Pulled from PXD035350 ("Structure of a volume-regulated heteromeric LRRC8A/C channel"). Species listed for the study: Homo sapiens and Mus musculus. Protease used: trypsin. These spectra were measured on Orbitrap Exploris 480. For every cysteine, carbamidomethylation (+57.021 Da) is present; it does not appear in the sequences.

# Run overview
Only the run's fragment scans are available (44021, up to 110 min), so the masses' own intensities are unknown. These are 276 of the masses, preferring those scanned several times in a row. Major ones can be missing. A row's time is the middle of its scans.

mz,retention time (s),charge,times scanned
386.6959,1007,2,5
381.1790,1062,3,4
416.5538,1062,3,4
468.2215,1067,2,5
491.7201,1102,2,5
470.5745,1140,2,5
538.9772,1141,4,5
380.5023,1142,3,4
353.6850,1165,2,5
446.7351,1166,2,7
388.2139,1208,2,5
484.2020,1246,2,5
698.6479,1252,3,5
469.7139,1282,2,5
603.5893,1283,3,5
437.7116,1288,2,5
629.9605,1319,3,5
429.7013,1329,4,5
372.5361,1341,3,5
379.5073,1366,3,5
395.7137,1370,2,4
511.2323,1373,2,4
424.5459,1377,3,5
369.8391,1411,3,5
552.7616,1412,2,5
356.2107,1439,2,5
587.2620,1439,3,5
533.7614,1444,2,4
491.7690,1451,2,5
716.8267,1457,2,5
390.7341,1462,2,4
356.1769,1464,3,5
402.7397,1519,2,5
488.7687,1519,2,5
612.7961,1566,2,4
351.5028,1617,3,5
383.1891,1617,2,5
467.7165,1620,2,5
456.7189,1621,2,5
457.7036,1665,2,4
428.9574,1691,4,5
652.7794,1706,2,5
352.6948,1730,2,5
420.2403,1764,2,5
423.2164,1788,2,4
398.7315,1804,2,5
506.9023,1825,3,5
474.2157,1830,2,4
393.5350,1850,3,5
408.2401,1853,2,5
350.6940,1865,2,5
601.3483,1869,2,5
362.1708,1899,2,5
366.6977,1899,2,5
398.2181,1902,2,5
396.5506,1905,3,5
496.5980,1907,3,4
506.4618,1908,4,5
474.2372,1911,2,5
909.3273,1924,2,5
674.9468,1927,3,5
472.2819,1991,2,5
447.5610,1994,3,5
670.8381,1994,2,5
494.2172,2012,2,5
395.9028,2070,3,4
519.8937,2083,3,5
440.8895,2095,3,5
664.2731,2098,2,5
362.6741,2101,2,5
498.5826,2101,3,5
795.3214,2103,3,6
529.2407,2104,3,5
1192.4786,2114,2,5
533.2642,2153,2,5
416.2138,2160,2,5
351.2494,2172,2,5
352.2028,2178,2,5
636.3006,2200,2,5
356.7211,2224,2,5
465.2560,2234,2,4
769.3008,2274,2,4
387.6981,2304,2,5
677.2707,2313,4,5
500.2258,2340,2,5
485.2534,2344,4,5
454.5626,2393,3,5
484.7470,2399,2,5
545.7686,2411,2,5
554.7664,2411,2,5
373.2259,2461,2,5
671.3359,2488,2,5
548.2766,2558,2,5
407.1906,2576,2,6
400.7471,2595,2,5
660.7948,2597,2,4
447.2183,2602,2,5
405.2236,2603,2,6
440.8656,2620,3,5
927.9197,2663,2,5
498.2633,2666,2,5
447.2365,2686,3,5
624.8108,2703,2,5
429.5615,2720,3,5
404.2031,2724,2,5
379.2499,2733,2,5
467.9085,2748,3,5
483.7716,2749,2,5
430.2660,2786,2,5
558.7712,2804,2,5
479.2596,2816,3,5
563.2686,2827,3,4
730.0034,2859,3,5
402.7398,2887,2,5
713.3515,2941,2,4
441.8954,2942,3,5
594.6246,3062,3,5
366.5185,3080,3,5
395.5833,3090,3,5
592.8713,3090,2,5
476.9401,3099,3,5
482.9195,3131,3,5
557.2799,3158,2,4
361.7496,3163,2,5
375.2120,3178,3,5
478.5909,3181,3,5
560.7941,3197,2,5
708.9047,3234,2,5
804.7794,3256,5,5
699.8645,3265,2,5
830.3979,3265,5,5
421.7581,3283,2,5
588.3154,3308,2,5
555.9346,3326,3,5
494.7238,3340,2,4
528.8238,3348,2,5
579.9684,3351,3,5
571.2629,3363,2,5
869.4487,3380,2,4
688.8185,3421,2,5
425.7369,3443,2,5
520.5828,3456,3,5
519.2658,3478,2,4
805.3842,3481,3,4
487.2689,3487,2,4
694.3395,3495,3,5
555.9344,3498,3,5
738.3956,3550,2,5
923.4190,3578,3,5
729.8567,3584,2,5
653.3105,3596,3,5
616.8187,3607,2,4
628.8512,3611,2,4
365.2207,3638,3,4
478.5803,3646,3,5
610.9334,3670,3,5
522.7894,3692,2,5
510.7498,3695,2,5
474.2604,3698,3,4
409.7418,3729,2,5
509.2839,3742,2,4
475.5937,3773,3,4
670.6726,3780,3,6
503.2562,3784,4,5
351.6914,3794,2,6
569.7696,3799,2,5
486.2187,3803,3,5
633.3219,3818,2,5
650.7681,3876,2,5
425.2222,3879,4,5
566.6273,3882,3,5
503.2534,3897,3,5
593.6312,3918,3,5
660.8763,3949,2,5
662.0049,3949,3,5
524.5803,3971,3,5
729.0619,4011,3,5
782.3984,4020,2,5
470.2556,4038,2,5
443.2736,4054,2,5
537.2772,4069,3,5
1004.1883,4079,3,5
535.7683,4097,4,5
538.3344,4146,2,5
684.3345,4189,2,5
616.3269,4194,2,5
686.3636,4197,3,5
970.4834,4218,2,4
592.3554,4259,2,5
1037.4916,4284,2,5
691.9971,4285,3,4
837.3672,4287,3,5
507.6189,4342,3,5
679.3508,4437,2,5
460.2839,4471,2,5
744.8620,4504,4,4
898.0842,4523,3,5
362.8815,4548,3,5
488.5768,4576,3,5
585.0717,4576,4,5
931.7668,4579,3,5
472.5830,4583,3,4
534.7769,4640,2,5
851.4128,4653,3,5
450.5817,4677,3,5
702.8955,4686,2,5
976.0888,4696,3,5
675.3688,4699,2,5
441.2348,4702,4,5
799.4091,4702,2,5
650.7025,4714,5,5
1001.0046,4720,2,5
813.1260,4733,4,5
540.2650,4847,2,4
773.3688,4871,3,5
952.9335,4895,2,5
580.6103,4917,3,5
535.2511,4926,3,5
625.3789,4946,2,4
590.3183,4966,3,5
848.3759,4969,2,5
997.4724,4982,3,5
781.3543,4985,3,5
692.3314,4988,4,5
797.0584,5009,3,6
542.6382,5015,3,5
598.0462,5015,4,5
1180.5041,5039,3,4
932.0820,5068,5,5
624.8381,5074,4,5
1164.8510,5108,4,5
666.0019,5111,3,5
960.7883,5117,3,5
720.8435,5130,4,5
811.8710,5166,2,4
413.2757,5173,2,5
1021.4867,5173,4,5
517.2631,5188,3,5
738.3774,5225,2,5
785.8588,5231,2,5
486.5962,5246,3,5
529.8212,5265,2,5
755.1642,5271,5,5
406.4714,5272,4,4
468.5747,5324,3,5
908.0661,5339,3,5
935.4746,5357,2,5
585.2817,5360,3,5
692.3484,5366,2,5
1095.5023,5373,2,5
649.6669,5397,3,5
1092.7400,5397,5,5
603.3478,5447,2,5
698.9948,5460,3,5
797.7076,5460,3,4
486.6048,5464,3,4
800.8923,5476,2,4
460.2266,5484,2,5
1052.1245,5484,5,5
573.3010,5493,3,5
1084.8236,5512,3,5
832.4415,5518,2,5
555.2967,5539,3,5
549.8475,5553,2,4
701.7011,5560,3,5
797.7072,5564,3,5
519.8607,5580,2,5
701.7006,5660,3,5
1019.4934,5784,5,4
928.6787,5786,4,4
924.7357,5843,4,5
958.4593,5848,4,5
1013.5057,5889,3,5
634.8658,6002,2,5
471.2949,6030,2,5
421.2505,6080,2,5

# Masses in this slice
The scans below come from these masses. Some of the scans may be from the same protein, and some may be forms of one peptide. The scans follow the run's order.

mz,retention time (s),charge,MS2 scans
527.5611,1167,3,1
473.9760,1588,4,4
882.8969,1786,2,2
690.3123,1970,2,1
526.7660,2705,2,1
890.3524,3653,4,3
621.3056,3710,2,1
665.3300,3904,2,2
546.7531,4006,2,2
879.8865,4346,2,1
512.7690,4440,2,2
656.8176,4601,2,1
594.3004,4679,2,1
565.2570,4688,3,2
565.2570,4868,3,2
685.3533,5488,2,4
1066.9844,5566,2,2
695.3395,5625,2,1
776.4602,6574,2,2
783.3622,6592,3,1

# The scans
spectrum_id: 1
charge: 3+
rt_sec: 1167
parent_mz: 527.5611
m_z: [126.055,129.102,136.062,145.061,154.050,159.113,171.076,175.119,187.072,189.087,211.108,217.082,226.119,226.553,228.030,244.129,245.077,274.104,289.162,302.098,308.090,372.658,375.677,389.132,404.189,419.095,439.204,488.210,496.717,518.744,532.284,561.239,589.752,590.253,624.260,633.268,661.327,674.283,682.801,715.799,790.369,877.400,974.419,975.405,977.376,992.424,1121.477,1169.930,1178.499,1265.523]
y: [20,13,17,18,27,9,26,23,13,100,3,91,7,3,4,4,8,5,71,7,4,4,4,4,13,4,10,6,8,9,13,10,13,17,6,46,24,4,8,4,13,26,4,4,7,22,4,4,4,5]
Suggested sequence: SEVSGEDSEEKDNR - near certain
Peak labels:
145.061,internal-SG
175.119,y1
187.072,internal-GE
189.087,a2
217.082,b2
244.129,internal-KD
245.077,internal-ED
274.104,internal-SGE
289.162,y2
302.098,internal-GED
389.132,internal-SGED
404.189,y3
439.204,y7^2
496.717,y8^2
532.284,y4
561.239,y9^2
589.752,y10^2
590.253,y10^2 iso1
624.260,y11-H2O^2
633.268,y11^2
661.327,y5
674.283,y12-NH3^2
682.801,y12^2
790.369,y6
877.400,y7
974.419,y8-H2O
975.405,y8-NH3
992.424,y8
1121.477,y9
1178.499,y10
1265.523,y11

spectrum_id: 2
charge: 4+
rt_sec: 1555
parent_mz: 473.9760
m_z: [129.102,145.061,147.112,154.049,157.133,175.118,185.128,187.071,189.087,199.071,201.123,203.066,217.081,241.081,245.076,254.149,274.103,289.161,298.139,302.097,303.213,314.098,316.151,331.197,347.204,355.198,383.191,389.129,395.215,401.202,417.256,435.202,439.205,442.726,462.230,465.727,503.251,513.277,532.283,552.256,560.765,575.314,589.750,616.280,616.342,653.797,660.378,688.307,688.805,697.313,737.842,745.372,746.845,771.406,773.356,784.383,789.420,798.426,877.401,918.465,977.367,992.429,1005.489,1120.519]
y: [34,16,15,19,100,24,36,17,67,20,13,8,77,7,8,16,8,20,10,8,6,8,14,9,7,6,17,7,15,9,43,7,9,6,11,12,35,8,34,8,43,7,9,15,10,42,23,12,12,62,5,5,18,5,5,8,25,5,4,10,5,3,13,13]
Suggested sequence: ALSEVSGEDSEEKDNRK - near certain
Peak labels:
129.102,y1-H2O
145.061,internal-SG
147.112,y1
157.133,a2
185.128,b2
187.071,internal-GE
189.087,internal-SE-CO
199.071,internal-SE-H2O
201.123,internal-LS
203.066,internal-DS
217.081,internal-SE
245.076,internal-ED
254.149,b3-H2O
274.103,internal-SGE
298.139,internal-SEV-H2O
302.097,internal-GED
303.213,y2
316.151,internal-SEV
383.191,b4-H2O
389.129,internal-SGED
395.215,y6^2
401.202,b4
417.256,y3
503.251,y8^2
532.283,y4
552.256,y9-NH3^2
560.765,y9^2
616.280,y10-H2O^2
653.797,y11^2
660.378,y5
688.307,y12-H2O^2
688.805,y12-NH3^2
697.313,y12^2
737.842,y13-H2O^2
746.845,y13^2
771.406,y6-H2O
789.420,y6
918.465,y7
1005.489,y8
1120.519,y9

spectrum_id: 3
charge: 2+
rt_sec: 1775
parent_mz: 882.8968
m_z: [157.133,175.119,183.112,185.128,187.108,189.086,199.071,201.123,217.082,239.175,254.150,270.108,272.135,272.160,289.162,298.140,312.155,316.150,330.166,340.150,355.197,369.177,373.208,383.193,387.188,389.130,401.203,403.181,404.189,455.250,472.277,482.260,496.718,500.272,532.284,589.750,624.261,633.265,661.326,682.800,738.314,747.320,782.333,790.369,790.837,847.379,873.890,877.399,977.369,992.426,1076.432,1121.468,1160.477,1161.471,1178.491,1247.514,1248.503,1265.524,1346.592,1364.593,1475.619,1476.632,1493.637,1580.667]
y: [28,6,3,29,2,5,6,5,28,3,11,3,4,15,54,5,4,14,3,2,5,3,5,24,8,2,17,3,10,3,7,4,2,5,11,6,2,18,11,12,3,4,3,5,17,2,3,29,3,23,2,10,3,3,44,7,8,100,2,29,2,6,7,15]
Compared with scan 2, the neutral mass is about 128.10 Da lighter. Recurring here: scan 2's b2 and b4. Moved by the same mass: scan 2's y2 to 175.119 (y1 here), y3 to 289.162 (y2 here), y4 to 404.189 (y3 here), y5 to 532.284 (y4 here), y6 to 661.326 (y5 here).
Suggested sequence: ALSEVSGEDSEEKDNR - near certain
Peak labels:
157.133,a2
175.119,y1
183.112,internal-LS-H2O
185.128,b2
187.108,internal-VS
189.086,internal-SE-CO
199.071,internal-SE-H2O
201.123,internal-LS
217.082,internal-SE
254.150,b3-H2O
272.135,y2-NH3
272.160,b3
289.162,y2
298.140,internal-SEV-H2O
312.155,internal-LSE-H2O
316.150,internal-SEV
330.166,internal-LSE
369.177,internal-EEK-H2O
373.208,a4
383.193,b4-H2O
387.188,internal-EEK
389.130,internal-SGED
401.203,b4
403.181,internal-SEVS
404.189,y3
472.277,a5
482.260,b5-H2O
496.718,y8^2
500.272,b5
532.284,y4
589.750,y10^2
624.261,y11-H2O^2
633.265,y11^2
661.326,y5
682.800,y12^2
738.314,y13-H2O^2
747.320,y13^2
790.369,y6
790.837,y14^2
847.379,y15^2
873.890,precursor-H2O^2
877.399,y7
992.426,y8
1121.468,y9
1160.477,y10-H2O
1161.471,y10-NH3
1178.491,y10
1247.514,y11-H2O
1248.503,y11-NH3
1265.524,y11
1346.592,y12-H2O
1364.593,y12
1475.619,y13-H2O
1476.632,b14
1493.637,y13
1580.667,y14

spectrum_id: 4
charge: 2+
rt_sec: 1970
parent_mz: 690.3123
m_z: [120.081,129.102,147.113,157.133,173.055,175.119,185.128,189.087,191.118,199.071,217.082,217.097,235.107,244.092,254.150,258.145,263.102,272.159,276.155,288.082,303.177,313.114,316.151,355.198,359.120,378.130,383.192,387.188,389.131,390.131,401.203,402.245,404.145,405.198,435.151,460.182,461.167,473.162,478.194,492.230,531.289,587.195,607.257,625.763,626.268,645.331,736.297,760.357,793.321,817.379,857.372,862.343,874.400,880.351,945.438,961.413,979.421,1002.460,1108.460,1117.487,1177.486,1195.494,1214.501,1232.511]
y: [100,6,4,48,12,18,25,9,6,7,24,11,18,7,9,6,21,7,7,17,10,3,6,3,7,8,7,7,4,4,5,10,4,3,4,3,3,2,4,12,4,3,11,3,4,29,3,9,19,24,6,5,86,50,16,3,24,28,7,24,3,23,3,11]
Compared with scan 3, this peptide measures about 385.17 Da lighter. Recurring here: scan 3's b2, b3 and b4. Moved by the same mass: scan 3's y4 to 147.113 (y1 here), y5 to 276.155 (y2 here), y6 to 405.198 (y3 here), y7 to 492.230 (y4 here), y8 to 607.257 (y5 here).
Suggested sequence: ALSEVSGEDSEEK - near certain
Peak labels:
129.102,y1-H2O
147.113,y1
157.133,a2
185.128,b2
254.150,b3-H2O
258.145,y2-H2O
272.159,b3
276.155,y2
316.151,internal-SEV
383.192,b4-H2O
387.188,y3-H2O
389.131,internal-SGED
401.203,b4
405.198,y3
492.230,y4
607.257,y5
736.297,y6
793.321,y7
862.343,y8-H2O
880.351,y8
961.413,y9-H2O
979.421,y9
1108.460,y10
1177.486,y11-H2O
1195.494,y11

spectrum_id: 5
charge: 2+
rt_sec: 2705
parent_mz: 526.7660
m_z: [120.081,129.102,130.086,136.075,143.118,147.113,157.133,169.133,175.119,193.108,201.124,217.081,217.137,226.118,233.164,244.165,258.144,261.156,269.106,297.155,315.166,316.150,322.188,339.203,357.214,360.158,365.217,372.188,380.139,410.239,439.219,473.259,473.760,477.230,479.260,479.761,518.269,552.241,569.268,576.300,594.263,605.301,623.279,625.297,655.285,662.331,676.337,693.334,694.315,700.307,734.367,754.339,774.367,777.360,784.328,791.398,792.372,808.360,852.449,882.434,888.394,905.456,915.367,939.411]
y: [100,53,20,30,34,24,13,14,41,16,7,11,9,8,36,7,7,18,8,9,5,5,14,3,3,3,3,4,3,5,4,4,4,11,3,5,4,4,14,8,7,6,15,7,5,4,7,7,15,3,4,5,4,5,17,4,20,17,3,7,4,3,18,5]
Suggested sequence: FLSEVSENK - near certain
Peak labels:
120.081,Imm-F
129.102,y1-H2O
130.086,y1-NH3
147.113,y1
233.164,a2
261.156,b2
316.150,internal-SEV
372.188,y3-H2O
477.230,b4
576.300,b5
774.367,b7-H2O
792.372,b7
888.394,b8-H2O
905.456,y8

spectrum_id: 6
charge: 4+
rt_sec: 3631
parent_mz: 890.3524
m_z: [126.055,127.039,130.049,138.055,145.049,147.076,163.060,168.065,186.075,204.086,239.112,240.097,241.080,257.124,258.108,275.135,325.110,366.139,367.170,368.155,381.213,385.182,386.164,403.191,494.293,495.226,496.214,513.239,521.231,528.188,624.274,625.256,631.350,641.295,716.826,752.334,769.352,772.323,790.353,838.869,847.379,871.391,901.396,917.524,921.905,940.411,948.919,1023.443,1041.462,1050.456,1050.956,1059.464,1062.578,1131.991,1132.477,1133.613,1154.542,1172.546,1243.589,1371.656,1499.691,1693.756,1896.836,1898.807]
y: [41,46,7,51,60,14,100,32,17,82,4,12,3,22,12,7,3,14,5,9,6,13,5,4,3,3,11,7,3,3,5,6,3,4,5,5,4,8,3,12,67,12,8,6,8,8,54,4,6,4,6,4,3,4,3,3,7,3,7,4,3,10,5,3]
Suggested sequence: NFSCNHTMAHLFSK plus an N-glycan of composition HexNAc2Hex9 (+1864.634 Da), site not determined - very likely
Peak labels:
138.055,HexNAc fragment
168.065,HexNAc-2H2O
186.075,HexNAc-H2O
204.086,HexNAc
366.139,HexHexNAc
381.213,y3
494.293,y4
528.188,Hex2HexNAc
631.350,y5
716.826,y12^2
790.353,y13^2
847.379,Y0^2
948.919,Y1^2
1050.456,Y2^2
1050.956,Y2^2 iso1
1693.756,Y0
1896.836,Y1

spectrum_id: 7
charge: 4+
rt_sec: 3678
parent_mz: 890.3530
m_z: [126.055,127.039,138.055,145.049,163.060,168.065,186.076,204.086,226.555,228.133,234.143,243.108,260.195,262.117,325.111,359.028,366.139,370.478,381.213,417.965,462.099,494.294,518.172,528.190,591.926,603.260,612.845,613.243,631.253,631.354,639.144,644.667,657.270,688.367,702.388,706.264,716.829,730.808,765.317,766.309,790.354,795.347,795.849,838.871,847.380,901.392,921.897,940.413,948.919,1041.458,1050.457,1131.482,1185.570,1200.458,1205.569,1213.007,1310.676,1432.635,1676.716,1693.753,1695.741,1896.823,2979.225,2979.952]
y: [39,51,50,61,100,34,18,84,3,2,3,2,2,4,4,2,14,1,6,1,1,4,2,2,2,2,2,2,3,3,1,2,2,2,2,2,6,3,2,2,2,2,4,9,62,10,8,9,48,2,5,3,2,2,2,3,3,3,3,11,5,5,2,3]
Suggested sequence: NFSCNHTMAHLFSK and an N-glycan of composition HexNAc2Hex9 (+1864.634 Da), position not fixed by the fragments - very likely
Peak labels:
138.055,HexNAc fragment
168.065,HexNAc-2H2O
186.076,HexNAc-H2O
204.086,HexNAc
234.143,y2
262.117,b2
366.139,HexHexNAc
381.213,y3
494.294,y4
528.190,Hex2HexNAc
631.354,y5
657.270,b11^2
702.388,y6
716.829,y12^2
730.808,b12^2
765.317,b13-H2O^2
790.354,y13^2
847.380,Y0^2
948.919,Y1^2
1050.457,Y2^2
1131.482,Y3^2
1185.570,y10
1200.458,b10
1432.635,y12
1693.753,Y0
1896.823,Y1

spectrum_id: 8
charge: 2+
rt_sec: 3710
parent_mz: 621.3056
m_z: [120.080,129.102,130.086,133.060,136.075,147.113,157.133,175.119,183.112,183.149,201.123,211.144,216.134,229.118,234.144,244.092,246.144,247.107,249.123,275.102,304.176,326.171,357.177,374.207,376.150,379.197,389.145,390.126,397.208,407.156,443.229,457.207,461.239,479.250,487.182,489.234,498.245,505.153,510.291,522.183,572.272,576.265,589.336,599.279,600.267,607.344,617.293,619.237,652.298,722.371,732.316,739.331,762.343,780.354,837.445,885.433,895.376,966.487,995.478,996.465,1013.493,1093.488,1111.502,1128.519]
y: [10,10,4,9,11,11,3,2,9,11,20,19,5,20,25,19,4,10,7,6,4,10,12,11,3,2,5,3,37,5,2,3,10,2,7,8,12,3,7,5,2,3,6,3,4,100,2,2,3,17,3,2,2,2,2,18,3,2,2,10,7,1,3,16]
Suggested sequence: IDQYDPLYSK - near certain
Peak labels:
129.102,y1-H2O
130.086,y1-NH3
136.075,Imm-Y
147.113,y1
183.149,internal-PL-CO
201.123,a2
211.144,internal-PL
216.134,y2-H2O
229.118,b2
234.144,y2
244.092,internal-DQ
304.176,y5^2
326.171,internal-DPL
357.177,b3
374.207,internal-PLY
376.150,internal-YDP
379.197,y3-H2O
397.208,y3
407.156,internal-DQY
461.239,internal-PLYS
489.234,internal-YDPL
498.245,y8-H2O^2
510.291,y4
522.183,internal-DQYD
589.336,y5-H2O
607.344,y5
722.371,y6
732.316,b6
885.433,y7
995.478,y8-H2O
996.465,y8-NH3
1013.493,y8
1111.502,y9-NH3
1128.519,y9

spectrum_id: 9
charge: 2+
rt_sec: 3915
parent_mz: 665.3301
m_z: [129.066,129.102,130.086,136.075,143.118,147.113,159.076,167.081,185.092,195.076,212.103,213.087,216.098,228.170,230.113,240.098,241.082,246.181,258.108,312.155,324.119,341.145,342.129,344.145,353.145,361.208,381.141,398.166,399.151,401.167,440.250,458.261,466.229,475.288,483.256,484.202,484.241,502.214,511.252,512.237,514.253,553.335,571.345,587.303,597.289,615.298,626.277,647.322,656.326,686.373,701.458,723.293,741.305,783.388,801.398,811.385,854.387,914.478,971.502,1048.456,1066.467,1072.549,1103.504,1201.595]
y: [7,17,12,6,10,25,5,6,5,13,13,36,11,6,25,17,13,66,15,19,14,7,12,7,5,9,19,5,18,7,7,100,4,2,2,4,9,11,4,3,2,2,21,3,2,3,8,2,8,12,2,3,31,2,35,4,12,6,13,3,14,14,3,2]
Suggested sequence: QETGIDDIPDVK - near certain
Peak labels:
129.102,y1-H2O
130.086,y1-NH3
147.113,y1
159.076,internal-TG
185.092,internal-PD-CO
213.087,internal-PD
228.170,y2-H2O
230.113,a2
240.098,b2-H2O
241.082,b2-NH3
246.181,y2
258.108,b2
312.155,internal-PDV
341.145,b3-H2O
342.129,b3-NH3
344.145,internal-IDD
361.208,y3
398.166,b4-H2O
399.151,b4-NH3
401.167,internal-GIDD
440.250,y4-H2O
458.261,y4
511.252,b5-H2O
512.237,b5-NH3
553.335,y5-H2O
571.345,y5
626.277,b6-H2O
656.326,precursor-H2O^2
686.373,y6
741.305,b7-H2O
783.388,y7-H2O
801.398,y7
854.387,b8-H2O
914.478,y8
971.502,y9
1066.467,b10-H2O
1072.549,y10
1201.595,y11

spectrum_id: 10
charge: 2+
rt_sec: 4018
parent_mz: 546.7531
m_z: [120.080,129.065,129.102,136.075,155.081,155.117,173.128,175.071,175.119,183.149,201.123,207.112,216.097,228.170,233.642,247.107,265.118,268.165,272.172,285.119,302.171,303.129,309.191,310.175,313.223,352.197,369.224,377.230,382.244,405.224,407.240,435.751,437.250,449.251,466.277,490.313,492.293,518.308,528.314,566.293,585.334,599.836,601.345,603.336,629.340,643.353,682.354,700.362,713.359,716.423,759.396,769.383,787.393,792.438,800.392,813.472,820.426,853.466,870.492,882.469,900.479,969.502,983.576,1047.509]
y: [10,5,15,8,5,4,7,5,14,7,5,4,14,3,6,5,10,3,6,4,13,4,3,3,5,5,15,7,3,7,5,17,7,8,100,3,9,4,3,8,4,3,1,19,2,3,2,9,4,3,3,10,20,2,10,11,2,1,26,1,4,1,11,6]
Suggested sequence: EYSFEYVR - very likely
Peak labels:
120.080,Imm-F
136.075,Imm-Y
175.119,y1
265.118,a2
437.250,y3
566.293,y4
713.359,y5
800.392,y6
Likely co-fragmented peptide: KLASQGDSISSQLGPIHPPPR (4+), giving y2 272.172, b3 313.223, y3 369.224, y4 466.277, b5 528.314, b6 585.334, y5 603.336, b7 700.362, y6 716.423, b8 787.393, y7 813.472, y8 870.492, b9 900.479, y9 983.576

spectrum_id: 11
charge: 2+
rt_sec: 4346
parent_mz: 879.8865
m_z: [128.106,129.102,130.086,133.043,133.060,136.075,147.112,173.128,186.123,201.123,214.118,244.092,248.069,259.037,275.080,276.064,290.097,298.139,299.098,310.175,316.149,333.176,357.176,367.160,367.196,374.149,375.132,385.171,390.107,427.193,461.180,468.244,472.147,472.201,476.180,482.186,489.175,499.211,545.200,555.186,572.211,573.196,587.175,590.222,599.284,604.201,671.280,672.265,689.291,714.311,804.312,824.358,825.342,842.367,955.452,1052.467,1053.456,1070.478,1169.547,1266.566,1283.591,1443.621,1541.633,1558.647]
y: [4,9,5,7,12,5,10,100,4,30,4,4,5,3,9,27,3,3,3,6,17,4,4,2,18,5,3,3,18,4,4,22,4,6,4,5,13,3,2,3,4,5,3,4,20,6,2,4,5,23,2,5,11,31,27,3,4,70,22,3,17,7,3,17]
Suggested sequence: TVDCNVDIQDMTGYK - near certain
Peak labels:
129.102,y1-H2O
130.086,y1-NH3
133.043,Imm-C(cam)
136.075,Imm-Y
147.112,y1
173.128,a2
186.123,internal-NV-CO
201.123,b2
214.118,internal-NV
244.092,internal-QD
248.069,internal-DC-CO
275.080,internal-CN
276.064,internal-DC
298.139,b3-H2O
310.175,y2
316.149,b3
357.176,internal-DIQ
367.196,y3
374.149,internal-CNV
375.132,internal-VDC
390.107,internal-DCN
468.244,y4
472.201,internal-DIQD
476.180,b4
489.175,internal-VDCN
572.211,b5-H2O
573.196,b5-NH3
590.222,b5
599.284,y5
671.280,b6-H2O
672.265,b6-NH3
689.291,b6
714.311,y6
804.312,b7
824.358,y7-H2O
825.342,y7-NH3
842.367,y7
955.452,y8
1052.467,y9-H2O
1053.456,y9-NH3
1070.478,y9
1169.547,y10
1266.566,y11-NH3
1283.591,y11
1443.621,y12
1541.633,y13-NH3
1558.647,y13

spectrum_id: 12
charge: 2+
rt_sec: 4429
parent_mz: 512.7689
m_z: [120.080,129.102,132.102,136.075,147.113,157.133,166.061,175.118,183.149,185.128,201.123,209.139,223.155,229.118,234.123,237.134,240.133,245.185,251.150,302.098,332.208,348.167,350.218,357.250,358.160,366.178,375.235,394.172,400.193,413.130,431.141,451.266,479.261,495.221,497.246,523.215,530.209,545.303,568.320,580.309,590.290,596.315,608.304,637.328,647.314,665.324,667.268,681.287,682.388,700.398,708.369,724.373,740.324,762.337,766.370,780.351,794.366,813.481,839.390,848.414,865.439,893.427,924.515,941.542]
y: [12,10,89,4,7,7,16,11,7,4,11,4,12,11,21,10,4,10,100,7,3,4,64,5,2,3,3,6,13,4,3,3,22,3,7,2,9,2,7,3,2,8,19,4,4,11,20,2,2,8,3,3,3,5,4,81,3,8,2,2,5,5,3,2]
Suggested sequence: LHVEEGDIL - near certain
Peak labels:
132.102,y1
201.123,internal-VE-CO
209.139,internal-HV-CO
223.155,a2
229.118,internal-VE
237.134,internal-HV
240.133,b4^2
245.185,y2
251.150,b2
302.098,internal-EGD
332.208,b3-H2O
348.167,internal-HVE-H2O
350.218,b3
358.160,internal-VEE
366.178,internal-HVE
431.141,internal-EEGD
451.266,a4
479.261,b4
495.221,internal-HVEE
580.309,a5
590.290,b5-H2O
608.304,b5
637.328,a6
647.314,b6-H2O
665.324,b6
762.337,b7-H2O
780.351,b7
865.439,a8
893.427,b8

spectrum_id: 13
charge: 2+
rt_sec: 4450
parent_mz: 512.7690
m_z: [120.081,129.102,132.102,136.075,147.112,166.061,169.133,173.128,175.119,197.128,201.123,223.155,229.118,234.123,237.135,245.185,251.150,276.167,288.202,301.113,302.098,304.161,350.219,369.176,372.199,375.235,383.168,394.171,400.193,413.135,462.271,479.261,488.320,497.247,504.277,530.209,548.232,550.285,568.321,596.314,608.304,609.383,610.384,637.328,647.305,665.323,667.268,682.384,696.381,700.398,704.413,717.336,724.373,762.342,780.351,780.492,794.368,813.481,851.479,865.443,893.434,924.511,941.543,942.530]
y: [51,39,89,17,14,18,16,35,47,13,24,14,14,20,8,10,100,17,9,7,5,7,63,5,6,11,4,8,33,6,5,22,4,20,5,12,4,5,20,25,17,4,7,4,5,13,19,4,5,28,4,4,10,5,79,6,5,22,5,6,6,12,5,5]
The same precursor as scan 12 and at about the same time. Recurring here: scan 12's b3, b4, b5, b6, b7, b8, y1 and y2.
Suggested sequence: LHVEEGDIL - near certain
Peak labels:
132.102,y1
223.155,a2
245.185,y2
251.150,b2
302.098,internal-EGD
350.219,b3
479.261,b4
608.304,b5
637.328,a6
665.323,b6
762.342,b7-H2O
780.351,b7
865.443,a8
893.434,b8

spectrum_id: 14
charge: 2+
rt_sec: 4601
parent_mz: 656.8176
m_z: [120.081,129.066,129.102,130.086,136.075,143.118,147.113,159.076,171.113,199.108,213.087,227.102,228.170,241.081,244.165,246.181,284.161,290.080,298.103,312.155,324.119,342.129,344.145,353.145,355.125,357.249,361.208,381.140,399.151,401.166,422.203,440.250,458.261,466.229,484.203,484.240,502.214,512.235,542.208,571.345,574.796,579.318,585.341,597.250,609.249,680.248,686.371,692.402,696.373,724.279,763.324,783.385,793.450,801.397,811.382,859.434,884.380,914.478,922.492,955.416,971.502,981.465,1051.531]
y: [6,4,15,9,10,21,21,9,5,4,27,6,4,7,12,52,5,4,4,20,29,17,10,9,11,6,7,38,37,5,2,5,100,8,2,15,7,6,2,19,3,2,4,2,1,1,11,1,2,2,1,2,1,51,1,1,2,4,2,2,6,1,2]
Against scan 9, this peptide measures about 17.03 Da lighter. Shared peaks include that scan's y2, y3, y4, y5, y6, y7, y8 and y9. Shifted by that mass: scan 9's b2 to 241.081.
Suggested sequence: [Gln->pyro-Glu]-QETGIDDIPDVK - near certain
Peak labels:
129.102,y1-H2O
130.086,y1-NH3
143.118,internal-GI-CO
147.113,y1
159.076,internal-TG
171.113,internal-GI
213.087,a2
228.170,y2-H2O
241.081,b2
246.181,y2
312.155,internal-PDV
324.119,b3-H2O
342.129,b3
344.145,internal-IDD
361.208,y3
381.140,b4-H2O
399.151,b4
401.166,internal-GIDD
440.250,y4-H2O
458.261,y4
484.240,a5
512.235,b5
571.345,y5
609.249,b6-H2O
686.371,y6
724.279,b7-H2O
783.385,y7-H2O
801.397,y7
914.478,y8
971.502,y9

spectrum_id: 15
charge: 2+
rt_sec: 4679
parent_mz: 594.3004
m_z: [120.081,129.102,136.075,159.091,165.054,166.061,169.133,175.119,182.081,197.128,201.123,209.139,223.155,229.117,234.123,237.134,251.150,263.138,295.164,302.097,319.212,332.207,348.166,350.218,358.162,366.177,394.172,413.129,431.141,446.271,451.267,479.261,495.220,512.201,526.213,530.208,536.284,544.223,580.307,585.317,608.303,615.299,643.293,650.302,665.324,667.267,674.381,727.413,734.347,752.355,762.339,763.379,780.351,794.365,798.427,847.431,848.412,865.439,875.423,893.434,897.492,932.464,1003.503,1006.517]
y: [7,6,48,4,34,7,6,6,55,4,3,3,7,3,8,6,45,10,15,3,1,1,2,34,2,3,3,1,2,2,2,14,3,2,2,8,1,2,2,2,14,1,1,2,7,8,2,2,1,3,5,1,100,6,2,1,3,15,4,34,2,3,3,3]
Relative to scan 13, this peptide measures about 163.06 Da heavier. The peaks in common include that scan's b2, b3, b4, b5, b6, b7 and b8. Shifted by that mass: that scan's y1 to 295.164 (y2 here).
Suggested sequence: LHVEEGDILY - near certain
Peak labels:
136.075,Imm-Y
182.081,y1
201.123,internal-VE-CO
209.139,internal-HV-CO
223.155,a2
229.117,internal-VE
237.134,internal-HV
251.150,b2
295.164,y2
302.097,internal-EGD
332.207,b3-H2O
348.166,internal-HVE-H2O
350.218,b3
358.162,internal-VEE
366.177,internal-HVE
431.141,internal-EEGD
451.267,a4
479.261,b4
495.220,internal-HVEE
580.307,a5
608.303,b5
665.324,b6
752.355,a7
762.339,b7-H2O
780.351,b7
865.439,a8
875.423,b8-H2O
893.434,b8
1006.517,b9

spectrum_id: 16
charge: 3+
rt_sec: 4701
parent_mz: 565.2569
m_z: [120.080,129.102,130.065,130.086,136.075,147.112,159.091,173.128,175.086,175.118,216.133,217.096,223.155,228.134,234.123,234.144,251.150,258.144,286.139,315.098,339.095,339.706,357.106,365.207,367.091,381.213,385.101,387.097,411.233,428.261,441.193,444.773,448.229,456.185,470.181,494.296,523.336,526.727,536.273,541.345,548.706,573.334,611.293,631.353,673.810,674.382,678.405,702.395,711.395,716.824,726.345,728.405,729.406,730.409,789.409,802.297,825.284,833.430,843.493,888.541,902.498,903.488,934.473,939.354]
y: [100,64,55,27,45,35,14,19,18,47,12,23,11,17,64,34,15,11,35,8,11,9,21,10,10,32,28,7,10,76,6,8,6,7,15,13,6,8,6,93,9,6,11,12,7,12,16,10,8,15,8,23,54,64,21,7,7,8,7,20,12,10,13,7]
Suggested sequence: NFSCNHTMAHLFSK - near certain
Peak labels:
120.080,Imm-F
129.102,y1-H2O
130.086,y1-NH3
147.112,y1
216.133,y2-H2O
234.123,a2
234.144,y2
381.213,y3
441.193,internal-HTMA
494.296,y4
536.273,y9^2
631.353,y5
702.395,y6
716.824,y12^2
833.430,y7
934.473,y8

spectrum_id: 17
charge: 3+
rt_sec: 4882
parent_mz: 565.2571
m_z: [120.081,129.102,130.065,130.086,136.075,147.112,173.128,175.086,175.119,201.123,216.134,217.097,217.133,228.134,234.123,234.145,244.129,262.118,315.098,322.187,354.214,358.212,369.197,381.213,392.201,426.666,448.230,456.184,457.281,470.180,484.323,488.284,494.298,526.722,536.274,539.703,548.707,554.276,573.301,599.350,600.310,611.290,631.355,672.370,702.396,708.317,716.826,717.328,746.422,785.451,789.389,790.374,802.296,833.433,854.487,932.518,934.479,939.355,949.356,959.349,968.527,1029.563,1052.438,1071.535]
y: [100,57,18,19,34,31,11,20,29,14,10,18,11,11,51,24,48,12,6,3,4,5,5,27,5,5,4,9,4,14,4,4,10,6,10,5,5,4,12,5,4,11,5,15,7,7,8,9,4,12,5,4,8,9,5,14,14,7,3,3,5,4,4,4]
Same precursor as scan 16, but 3 min later. Recurring here: that scan's y3, y4, y5, y6, y7, y8, y9^2 and y12^2.
Suggested sequence: NFSCNHTMAHLFSK - near certain
Peak labels:
120.081,Imm-F
129.102,y1-H2O
130.086,y1-NH3
147.112,y1
216.134,y2-H2O
234.123,a2
234.145,y2
262.118,b2
322.187,internal-AHL
381.213,y3
494.298,y4
536.274,y9^2
631.355,y5
702.396,y6
708.317,y12-NH3^2
716.826,y12^2
717.328,y12^2 iso1
833.433,y7
934.479,y8
1071.535,y9

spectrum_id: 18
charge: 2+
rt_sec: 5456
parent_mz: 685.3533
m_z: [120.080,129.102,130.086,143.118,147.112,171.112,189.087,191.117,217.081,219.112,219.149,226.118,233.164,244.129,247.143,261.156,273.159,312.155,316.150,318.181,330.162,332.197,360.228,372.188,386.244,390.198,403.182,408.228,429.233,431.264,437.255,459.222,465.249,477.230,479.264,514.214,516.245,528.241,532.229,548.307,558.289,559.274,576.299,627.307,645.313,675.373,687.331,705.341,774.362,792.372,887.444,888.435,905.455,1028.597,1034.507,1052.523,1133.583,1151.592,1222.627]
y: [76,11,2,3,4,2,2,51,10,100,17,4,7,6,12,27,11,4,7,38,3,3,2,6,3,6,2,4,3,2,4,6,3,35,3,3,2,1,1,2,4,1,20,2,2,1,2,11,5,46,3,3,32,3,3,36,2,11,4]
Suggested sequence: FAVFLSEVSENK - near certain
Peak labels:
120.080,Imm-F
129.102,y1-H2O
130.086,y1-NH3
143.118,internal-AV-CO
147.112,y1
171.112,internal-AV
189.087,internal-SE-CO
191.117,a2
217.081,internal-SE
219.112,b2
219.149,internal-VF-CO
244.129,y2-NH3
247.143,internal-VF
261.156,y2
316.150,internal-SEV
318.181,b3
360.228,internal-VFL
372.188,y3-H2O
390.198,y3
403.182,internal-SEVS
429.233,internal-LSEV
431.264,internal-AVFL
437.255,a4
459.222,y4-H2O
465.249,b4
477.230,y4
558.289,y5-H2O
559.274,y5-NH3
576.299,y5
687.331,y6-H2O
705.341,y6
774.362,y7-H2O
792.372,y7
887.444,y8-H2O
888.435,y8-NH3
905.455,y8
1034.507,y9-H2O
1052.523,y9
1133.583,y10-H2O
1151.592,y10
1222.627,y11

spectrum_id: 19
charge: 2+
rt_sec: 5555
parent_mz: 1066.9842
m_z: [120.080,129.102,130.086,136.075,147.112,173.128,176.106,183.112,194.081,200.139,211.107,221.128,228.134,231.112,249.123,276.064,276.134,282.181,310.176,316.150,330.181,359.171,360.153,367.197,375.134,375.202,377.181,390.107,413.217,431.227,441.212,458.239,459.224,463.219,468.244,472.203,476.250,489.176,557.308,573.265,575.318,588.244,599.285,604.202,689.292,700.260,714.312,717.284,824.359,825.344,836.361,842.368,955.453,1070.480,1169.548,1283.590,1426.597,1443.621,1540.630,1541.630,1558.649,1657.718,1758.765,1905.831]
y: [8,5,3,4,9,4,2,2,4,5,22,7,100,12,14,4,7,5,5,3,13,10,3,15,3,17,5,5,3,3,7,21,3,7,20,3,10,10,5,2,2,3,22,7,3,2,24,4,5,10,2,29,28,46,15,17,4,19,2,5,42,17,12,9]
Relative to scan 11, this peptide measures about 374.20 Da heavier. Shared peaks include scan 11's y6, y7, y8, y9, y10, y11, y12 and y13. Moved by the same mass: that scan's b2 to 575.318 (b5 here).
Suggested sequence: VQFTVDCNVDIQDMTGYK - near certain
Peak labels:
120.080,Imm-F
129.102,y1-H2O
130.086,y1-NH3
136.075,Imm-Y
147.112,y1
200.139,a2
211.107,b2-NH3
221.128,internal-FT-CO
228.134,b2
231.112,internal-FT-H2O
249.123,internal-FT
276.064,internal-DC
276.134,internal-QF
310.176,y2
316.150,internal-TVD
359.171,internal-QFT-H2O
367.197,y3
375.134,internal-VDC
375.202,b3
377.181,internal-QFT
390.107,internal-DCN
458.239,b4-H2O
459.224,b4-NH3
463.219,internal-FTVD
468.244,y4
472.203,internal-DIQD
476.250,b4
489.176,internal-VDCN
557.308,b5-H2O
575.318,b5
599.285,y5
714.312,y6
824.359,y7-H2O
825.344,y7-NH3
842.368,y7
955.453,y8
1070.480,y9
1169.548,y10
1283.590,y11
1426.597,y12-NH3
1443.621,y12
1540.630,y13-H2O
1541.630,y13-NH3
1558.649,y13
1657.718,y14
1758.765,y15
1905.831,y16

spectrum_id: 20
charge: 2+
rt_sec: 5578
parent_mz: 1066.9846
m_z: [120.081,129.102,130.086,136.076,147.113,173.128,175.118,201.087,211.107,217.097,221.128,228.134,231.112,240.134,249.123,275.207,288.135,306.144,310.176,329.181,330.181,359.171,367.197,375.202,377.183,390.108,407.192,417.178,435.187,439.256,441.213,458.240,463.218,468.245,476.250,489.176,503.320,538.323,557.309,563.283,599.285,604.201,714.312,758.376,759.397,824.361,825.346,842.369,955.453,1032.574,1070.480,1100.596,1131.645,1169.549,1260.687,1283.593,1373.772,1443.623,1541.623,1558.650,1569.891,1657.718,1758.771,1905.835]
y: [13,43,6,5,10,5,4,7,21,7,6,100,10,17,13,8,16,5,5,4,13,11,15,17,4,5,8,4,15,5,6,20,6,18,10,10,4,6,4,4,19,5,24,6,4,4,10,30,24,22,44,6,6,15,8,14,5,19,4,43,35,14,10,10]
Same precursor as scan 19 and at about the same time. Recurring here: scan 19's y9, y10, y11, y12, y13, y14, y15 and y16.
Suggested sequence: VQFTVDCNVDIQDMTGYK - near certain
Peak labels:
120.081,Imm-F
129.102,y1-H2O
130.086,y1-NH3
136.076,Imm-Y
147.113,y1
211.107,b2-NH3
221.128,internal-FT-CO
228.134,b2
231.112,internal-FT-H2O
249.123,internal-FT
310.176,y2
359.171,internal-QFT-H2O
367.197,y3
375.202,b3
377.183,internal-QFT
390.108,internal-DCN
458.240,b4-H2O
463.218,internal-FTVD
468.245,y4
476.250,b4
489.176,internal-VDCN
557.309,b5-H2O
599.285,y5
714.312,y6
824.361,y7-H2O
825.346,y7-NH3
842.369,y7
955.453,y8
1070.480,y9
1169.549,y10
1283.593,y11
1443.623,y12
1541.623,y13-NH3
1558.650,y13
1657.718,y14
1758.771,y15
1905.835,y16

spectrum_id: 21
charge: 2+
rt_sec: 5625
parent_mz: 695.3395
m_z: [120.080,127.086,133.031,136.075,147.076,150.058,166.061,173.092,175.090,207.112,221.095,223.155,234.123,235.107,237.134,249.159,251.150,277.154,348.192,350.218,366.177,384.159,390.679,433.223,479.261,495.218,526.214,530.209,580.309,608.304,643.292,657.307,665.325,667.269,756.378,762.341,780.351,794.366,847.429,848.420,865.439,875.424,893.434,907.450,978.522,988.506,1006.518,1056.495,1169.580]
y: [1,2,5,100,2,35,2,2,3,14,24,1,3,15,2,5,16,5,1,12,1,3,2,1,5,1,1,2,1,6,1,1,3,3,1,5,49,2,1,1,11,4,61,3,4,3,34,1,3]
Relative to scan 15, the neutral mass is about 202.08 Da heavier. Shared peaks include scan 15's b2, b3, b4, b5, b6, b7, b8 and b9. Moved by the same mass: scan 15's y1 to 384.159 (y3 here).
Suggested sequence: LHVEEGDILYAM - near certain
Peak labels:
136.075,Imm-Y
150.058,y1
207.112,internal-YA-CO
221.095,y2
223.155,a2
235.107,internal-YA
237.134,internal-HV
249.159,internal-LY-CO
251.150,b2
277.154,internal-LY
348.192,internal-LYA
350.218,b3
366.177,internal-HVE
384.159,y3
390.679,b7^2
479.261,b4
495.218,internal-HVEE
580.309,a5
608.304,b5
665.325,b6
762.341,b7-H2O
780.351,b7
865.439,a8
875.424,b8-H2O
893.434,b8
978.522,a9
988.506,b9-H2O
1006.518,b9
1169.580,b10

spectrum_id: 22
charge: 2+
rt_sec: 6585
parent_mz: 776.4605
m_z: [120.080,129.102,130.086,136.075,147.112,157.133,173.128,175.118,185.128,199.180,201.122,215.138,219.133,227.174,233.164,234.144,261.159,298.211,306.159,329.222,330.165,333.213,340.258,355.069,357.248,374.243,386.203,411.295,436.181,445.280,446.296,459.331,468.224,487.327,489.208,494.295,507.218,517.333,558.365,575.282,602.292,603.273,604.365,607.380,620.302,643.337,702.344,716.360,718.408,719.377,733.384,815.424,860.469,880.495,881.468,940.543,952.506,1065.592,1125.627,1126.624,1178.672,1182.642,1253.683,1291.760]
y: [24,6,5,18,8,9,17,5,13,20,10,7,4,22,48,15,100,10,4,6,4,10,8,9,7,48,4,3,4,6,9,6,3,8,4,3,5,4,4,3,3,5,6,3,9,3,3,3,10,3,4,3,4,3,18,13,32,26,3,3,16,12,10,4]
Suggested sequence: FLIIIAYNSALVSK - near certain
Peak labels:
120.080,Imm-F
129.102,y1-H2O
130.086,y1-NH3
136.075,Imm-Y
147.112,y1
157.133,internal-IA-CO
185.128,internal-IA
199.180,internal-LI-CO
227.174,internal-LI
233.164,a2
234.144,y2
261.159,b2
298.211,internal-IIA
333.213,y3
340.258,internal-LII
374.243,b3
386.203,internal-NSAL
411.295,internal-IIIA
436.181,internal-AYNS
446.296,y4
459.331,a4
487.327,b4
517.333,y5
604.365,y6
718.408,y7
881.468,y8
952.506,y9
1065.592,y10
1178.672,y11
1291.760,y12

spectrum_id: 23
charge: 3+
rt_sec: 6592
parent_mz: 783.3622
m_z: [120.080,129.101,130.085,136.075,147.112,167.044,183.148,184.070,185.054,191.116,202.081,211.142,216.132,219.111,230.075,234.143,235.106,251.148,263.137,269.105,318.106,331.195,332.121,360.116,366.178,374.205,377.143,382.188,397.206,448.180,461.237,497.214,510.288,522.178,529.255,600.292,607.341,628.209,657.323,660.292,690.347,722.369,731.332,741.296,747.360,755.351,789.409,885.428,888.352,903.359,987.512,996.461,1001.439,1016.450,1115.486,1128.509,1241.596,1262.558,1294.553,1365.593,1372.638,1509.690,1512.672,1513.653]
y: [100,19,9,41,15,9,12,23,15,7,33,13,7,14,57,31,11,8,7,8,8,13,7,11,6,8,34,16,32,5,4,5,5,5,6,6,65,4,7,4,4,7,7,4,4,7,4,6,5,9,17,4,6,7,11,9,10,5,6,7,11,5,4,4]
Compared with scan 8, the neutral mass is about 1106.47 Da heavier. Recurring here: that scan's y1, y2, y3, y4, y5, y6, y7 and y9.
Suggested sequence: NDFAFMLHMIDQYDPLYSK - near certain
Peak labels:
120.080,Imm-F
129.101,y1-H2O
130.085,y1-NH3
136.075,Imm-Y
147.112,y1
183.148,internal-PL-CO
191.116,internal-FA-CO
202.081,a2
211.142,internal-PL
216.132,y2-H2O
219.111,internal-FA
230.075,b2
234.143,y2
251.148,internal-LH
269.105,internal-HM
360.116,b3-NH3
366.178,internal-FAF
374.205,internal-PLY
377.143,b3
382.188,internal-MLH
397.206,y3
448.180,b4
461.237,internal-PLYS
497.214,internal-FAFM
510.288,y4
522.178,internal-DQYD
529.255,internal-FMLH
607.341,y5
722.369,y6
755.351,y12^2
885.428,y7
996.461,y8-NH3
1128.509,y9
1241.596,y10
1372.638,y11
1509.690,y12

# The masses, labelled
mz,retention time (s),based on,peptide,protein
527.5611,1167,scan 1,SEVSGEDSEEKDNR,LRRC8C
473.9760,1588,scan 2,ALSEVSGEDSEEKDNRK,LRRC8C
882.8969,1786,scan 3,ALSEVSGEDSEEKDNR,LRRC8C
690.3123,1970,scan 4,ALSEVSGEDSEEK,LRRC8C
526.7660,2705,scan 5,FLSEVSENK,LRRC8C (or a close relative)
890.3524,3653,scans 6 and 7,"NFSCNHTMAHLFSK and an N-glycan of composition HexNAc2Hex9 (+1864.634 Da), position not fixed by the fragments",LRRC8C
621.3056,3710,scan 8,IDQYDPLYSK,LRRC8C (or a close relative)
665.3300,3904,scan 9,QETGIDDIPDVK,LRRC8C
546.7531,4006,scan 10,EYSFEYVR,LRRC8C
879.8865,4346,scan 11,TVDCNVDIQDMTGYK,LRRC8C
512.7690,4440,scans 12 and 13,LHVEEGDIL,LRRC8C
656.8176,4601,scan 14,[Gln->pyro-Glu]-QETGIDDIPDVK,LRRC8C
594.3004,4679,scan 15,LHVEEGDILY,LRRC8C
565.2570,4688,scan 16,NFSCNHTMAHLFSK,LRRC8C
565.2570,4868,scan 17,NFSCNHTMAHLFSK,LRRC8C
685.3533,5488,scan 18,FAVFLSEVSENK,LRRC8C (or a close relative)
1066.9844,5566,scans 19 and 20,VQFTVDCNVDIQDMTGYK,LRRC8C
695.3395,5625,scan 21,LHVEEGDILYAM,LRRC8C
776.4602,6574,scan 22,FLIIIAYNSALVSK,LRRC8C
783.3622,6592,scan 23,NDFAFMLHMIDQYDPLYSK,LRRC8C

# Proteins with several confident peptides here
- Scans 1, 2, 3, 4, 5, 6, 7, 8, 9, 10, 11, 12, 13, 14, 15, 16, 17, 18, 19, 20, 21, 22 and 23: 17 peptides of Volume-regulated anion channel subunit LRRC8C (LRRC8C, Q8TDW0). These scans cover residues 174-190, 250-261, 273-318, 348-386 and 388-399 of its 803 residues. 3 of the peptides could also come from a close relative.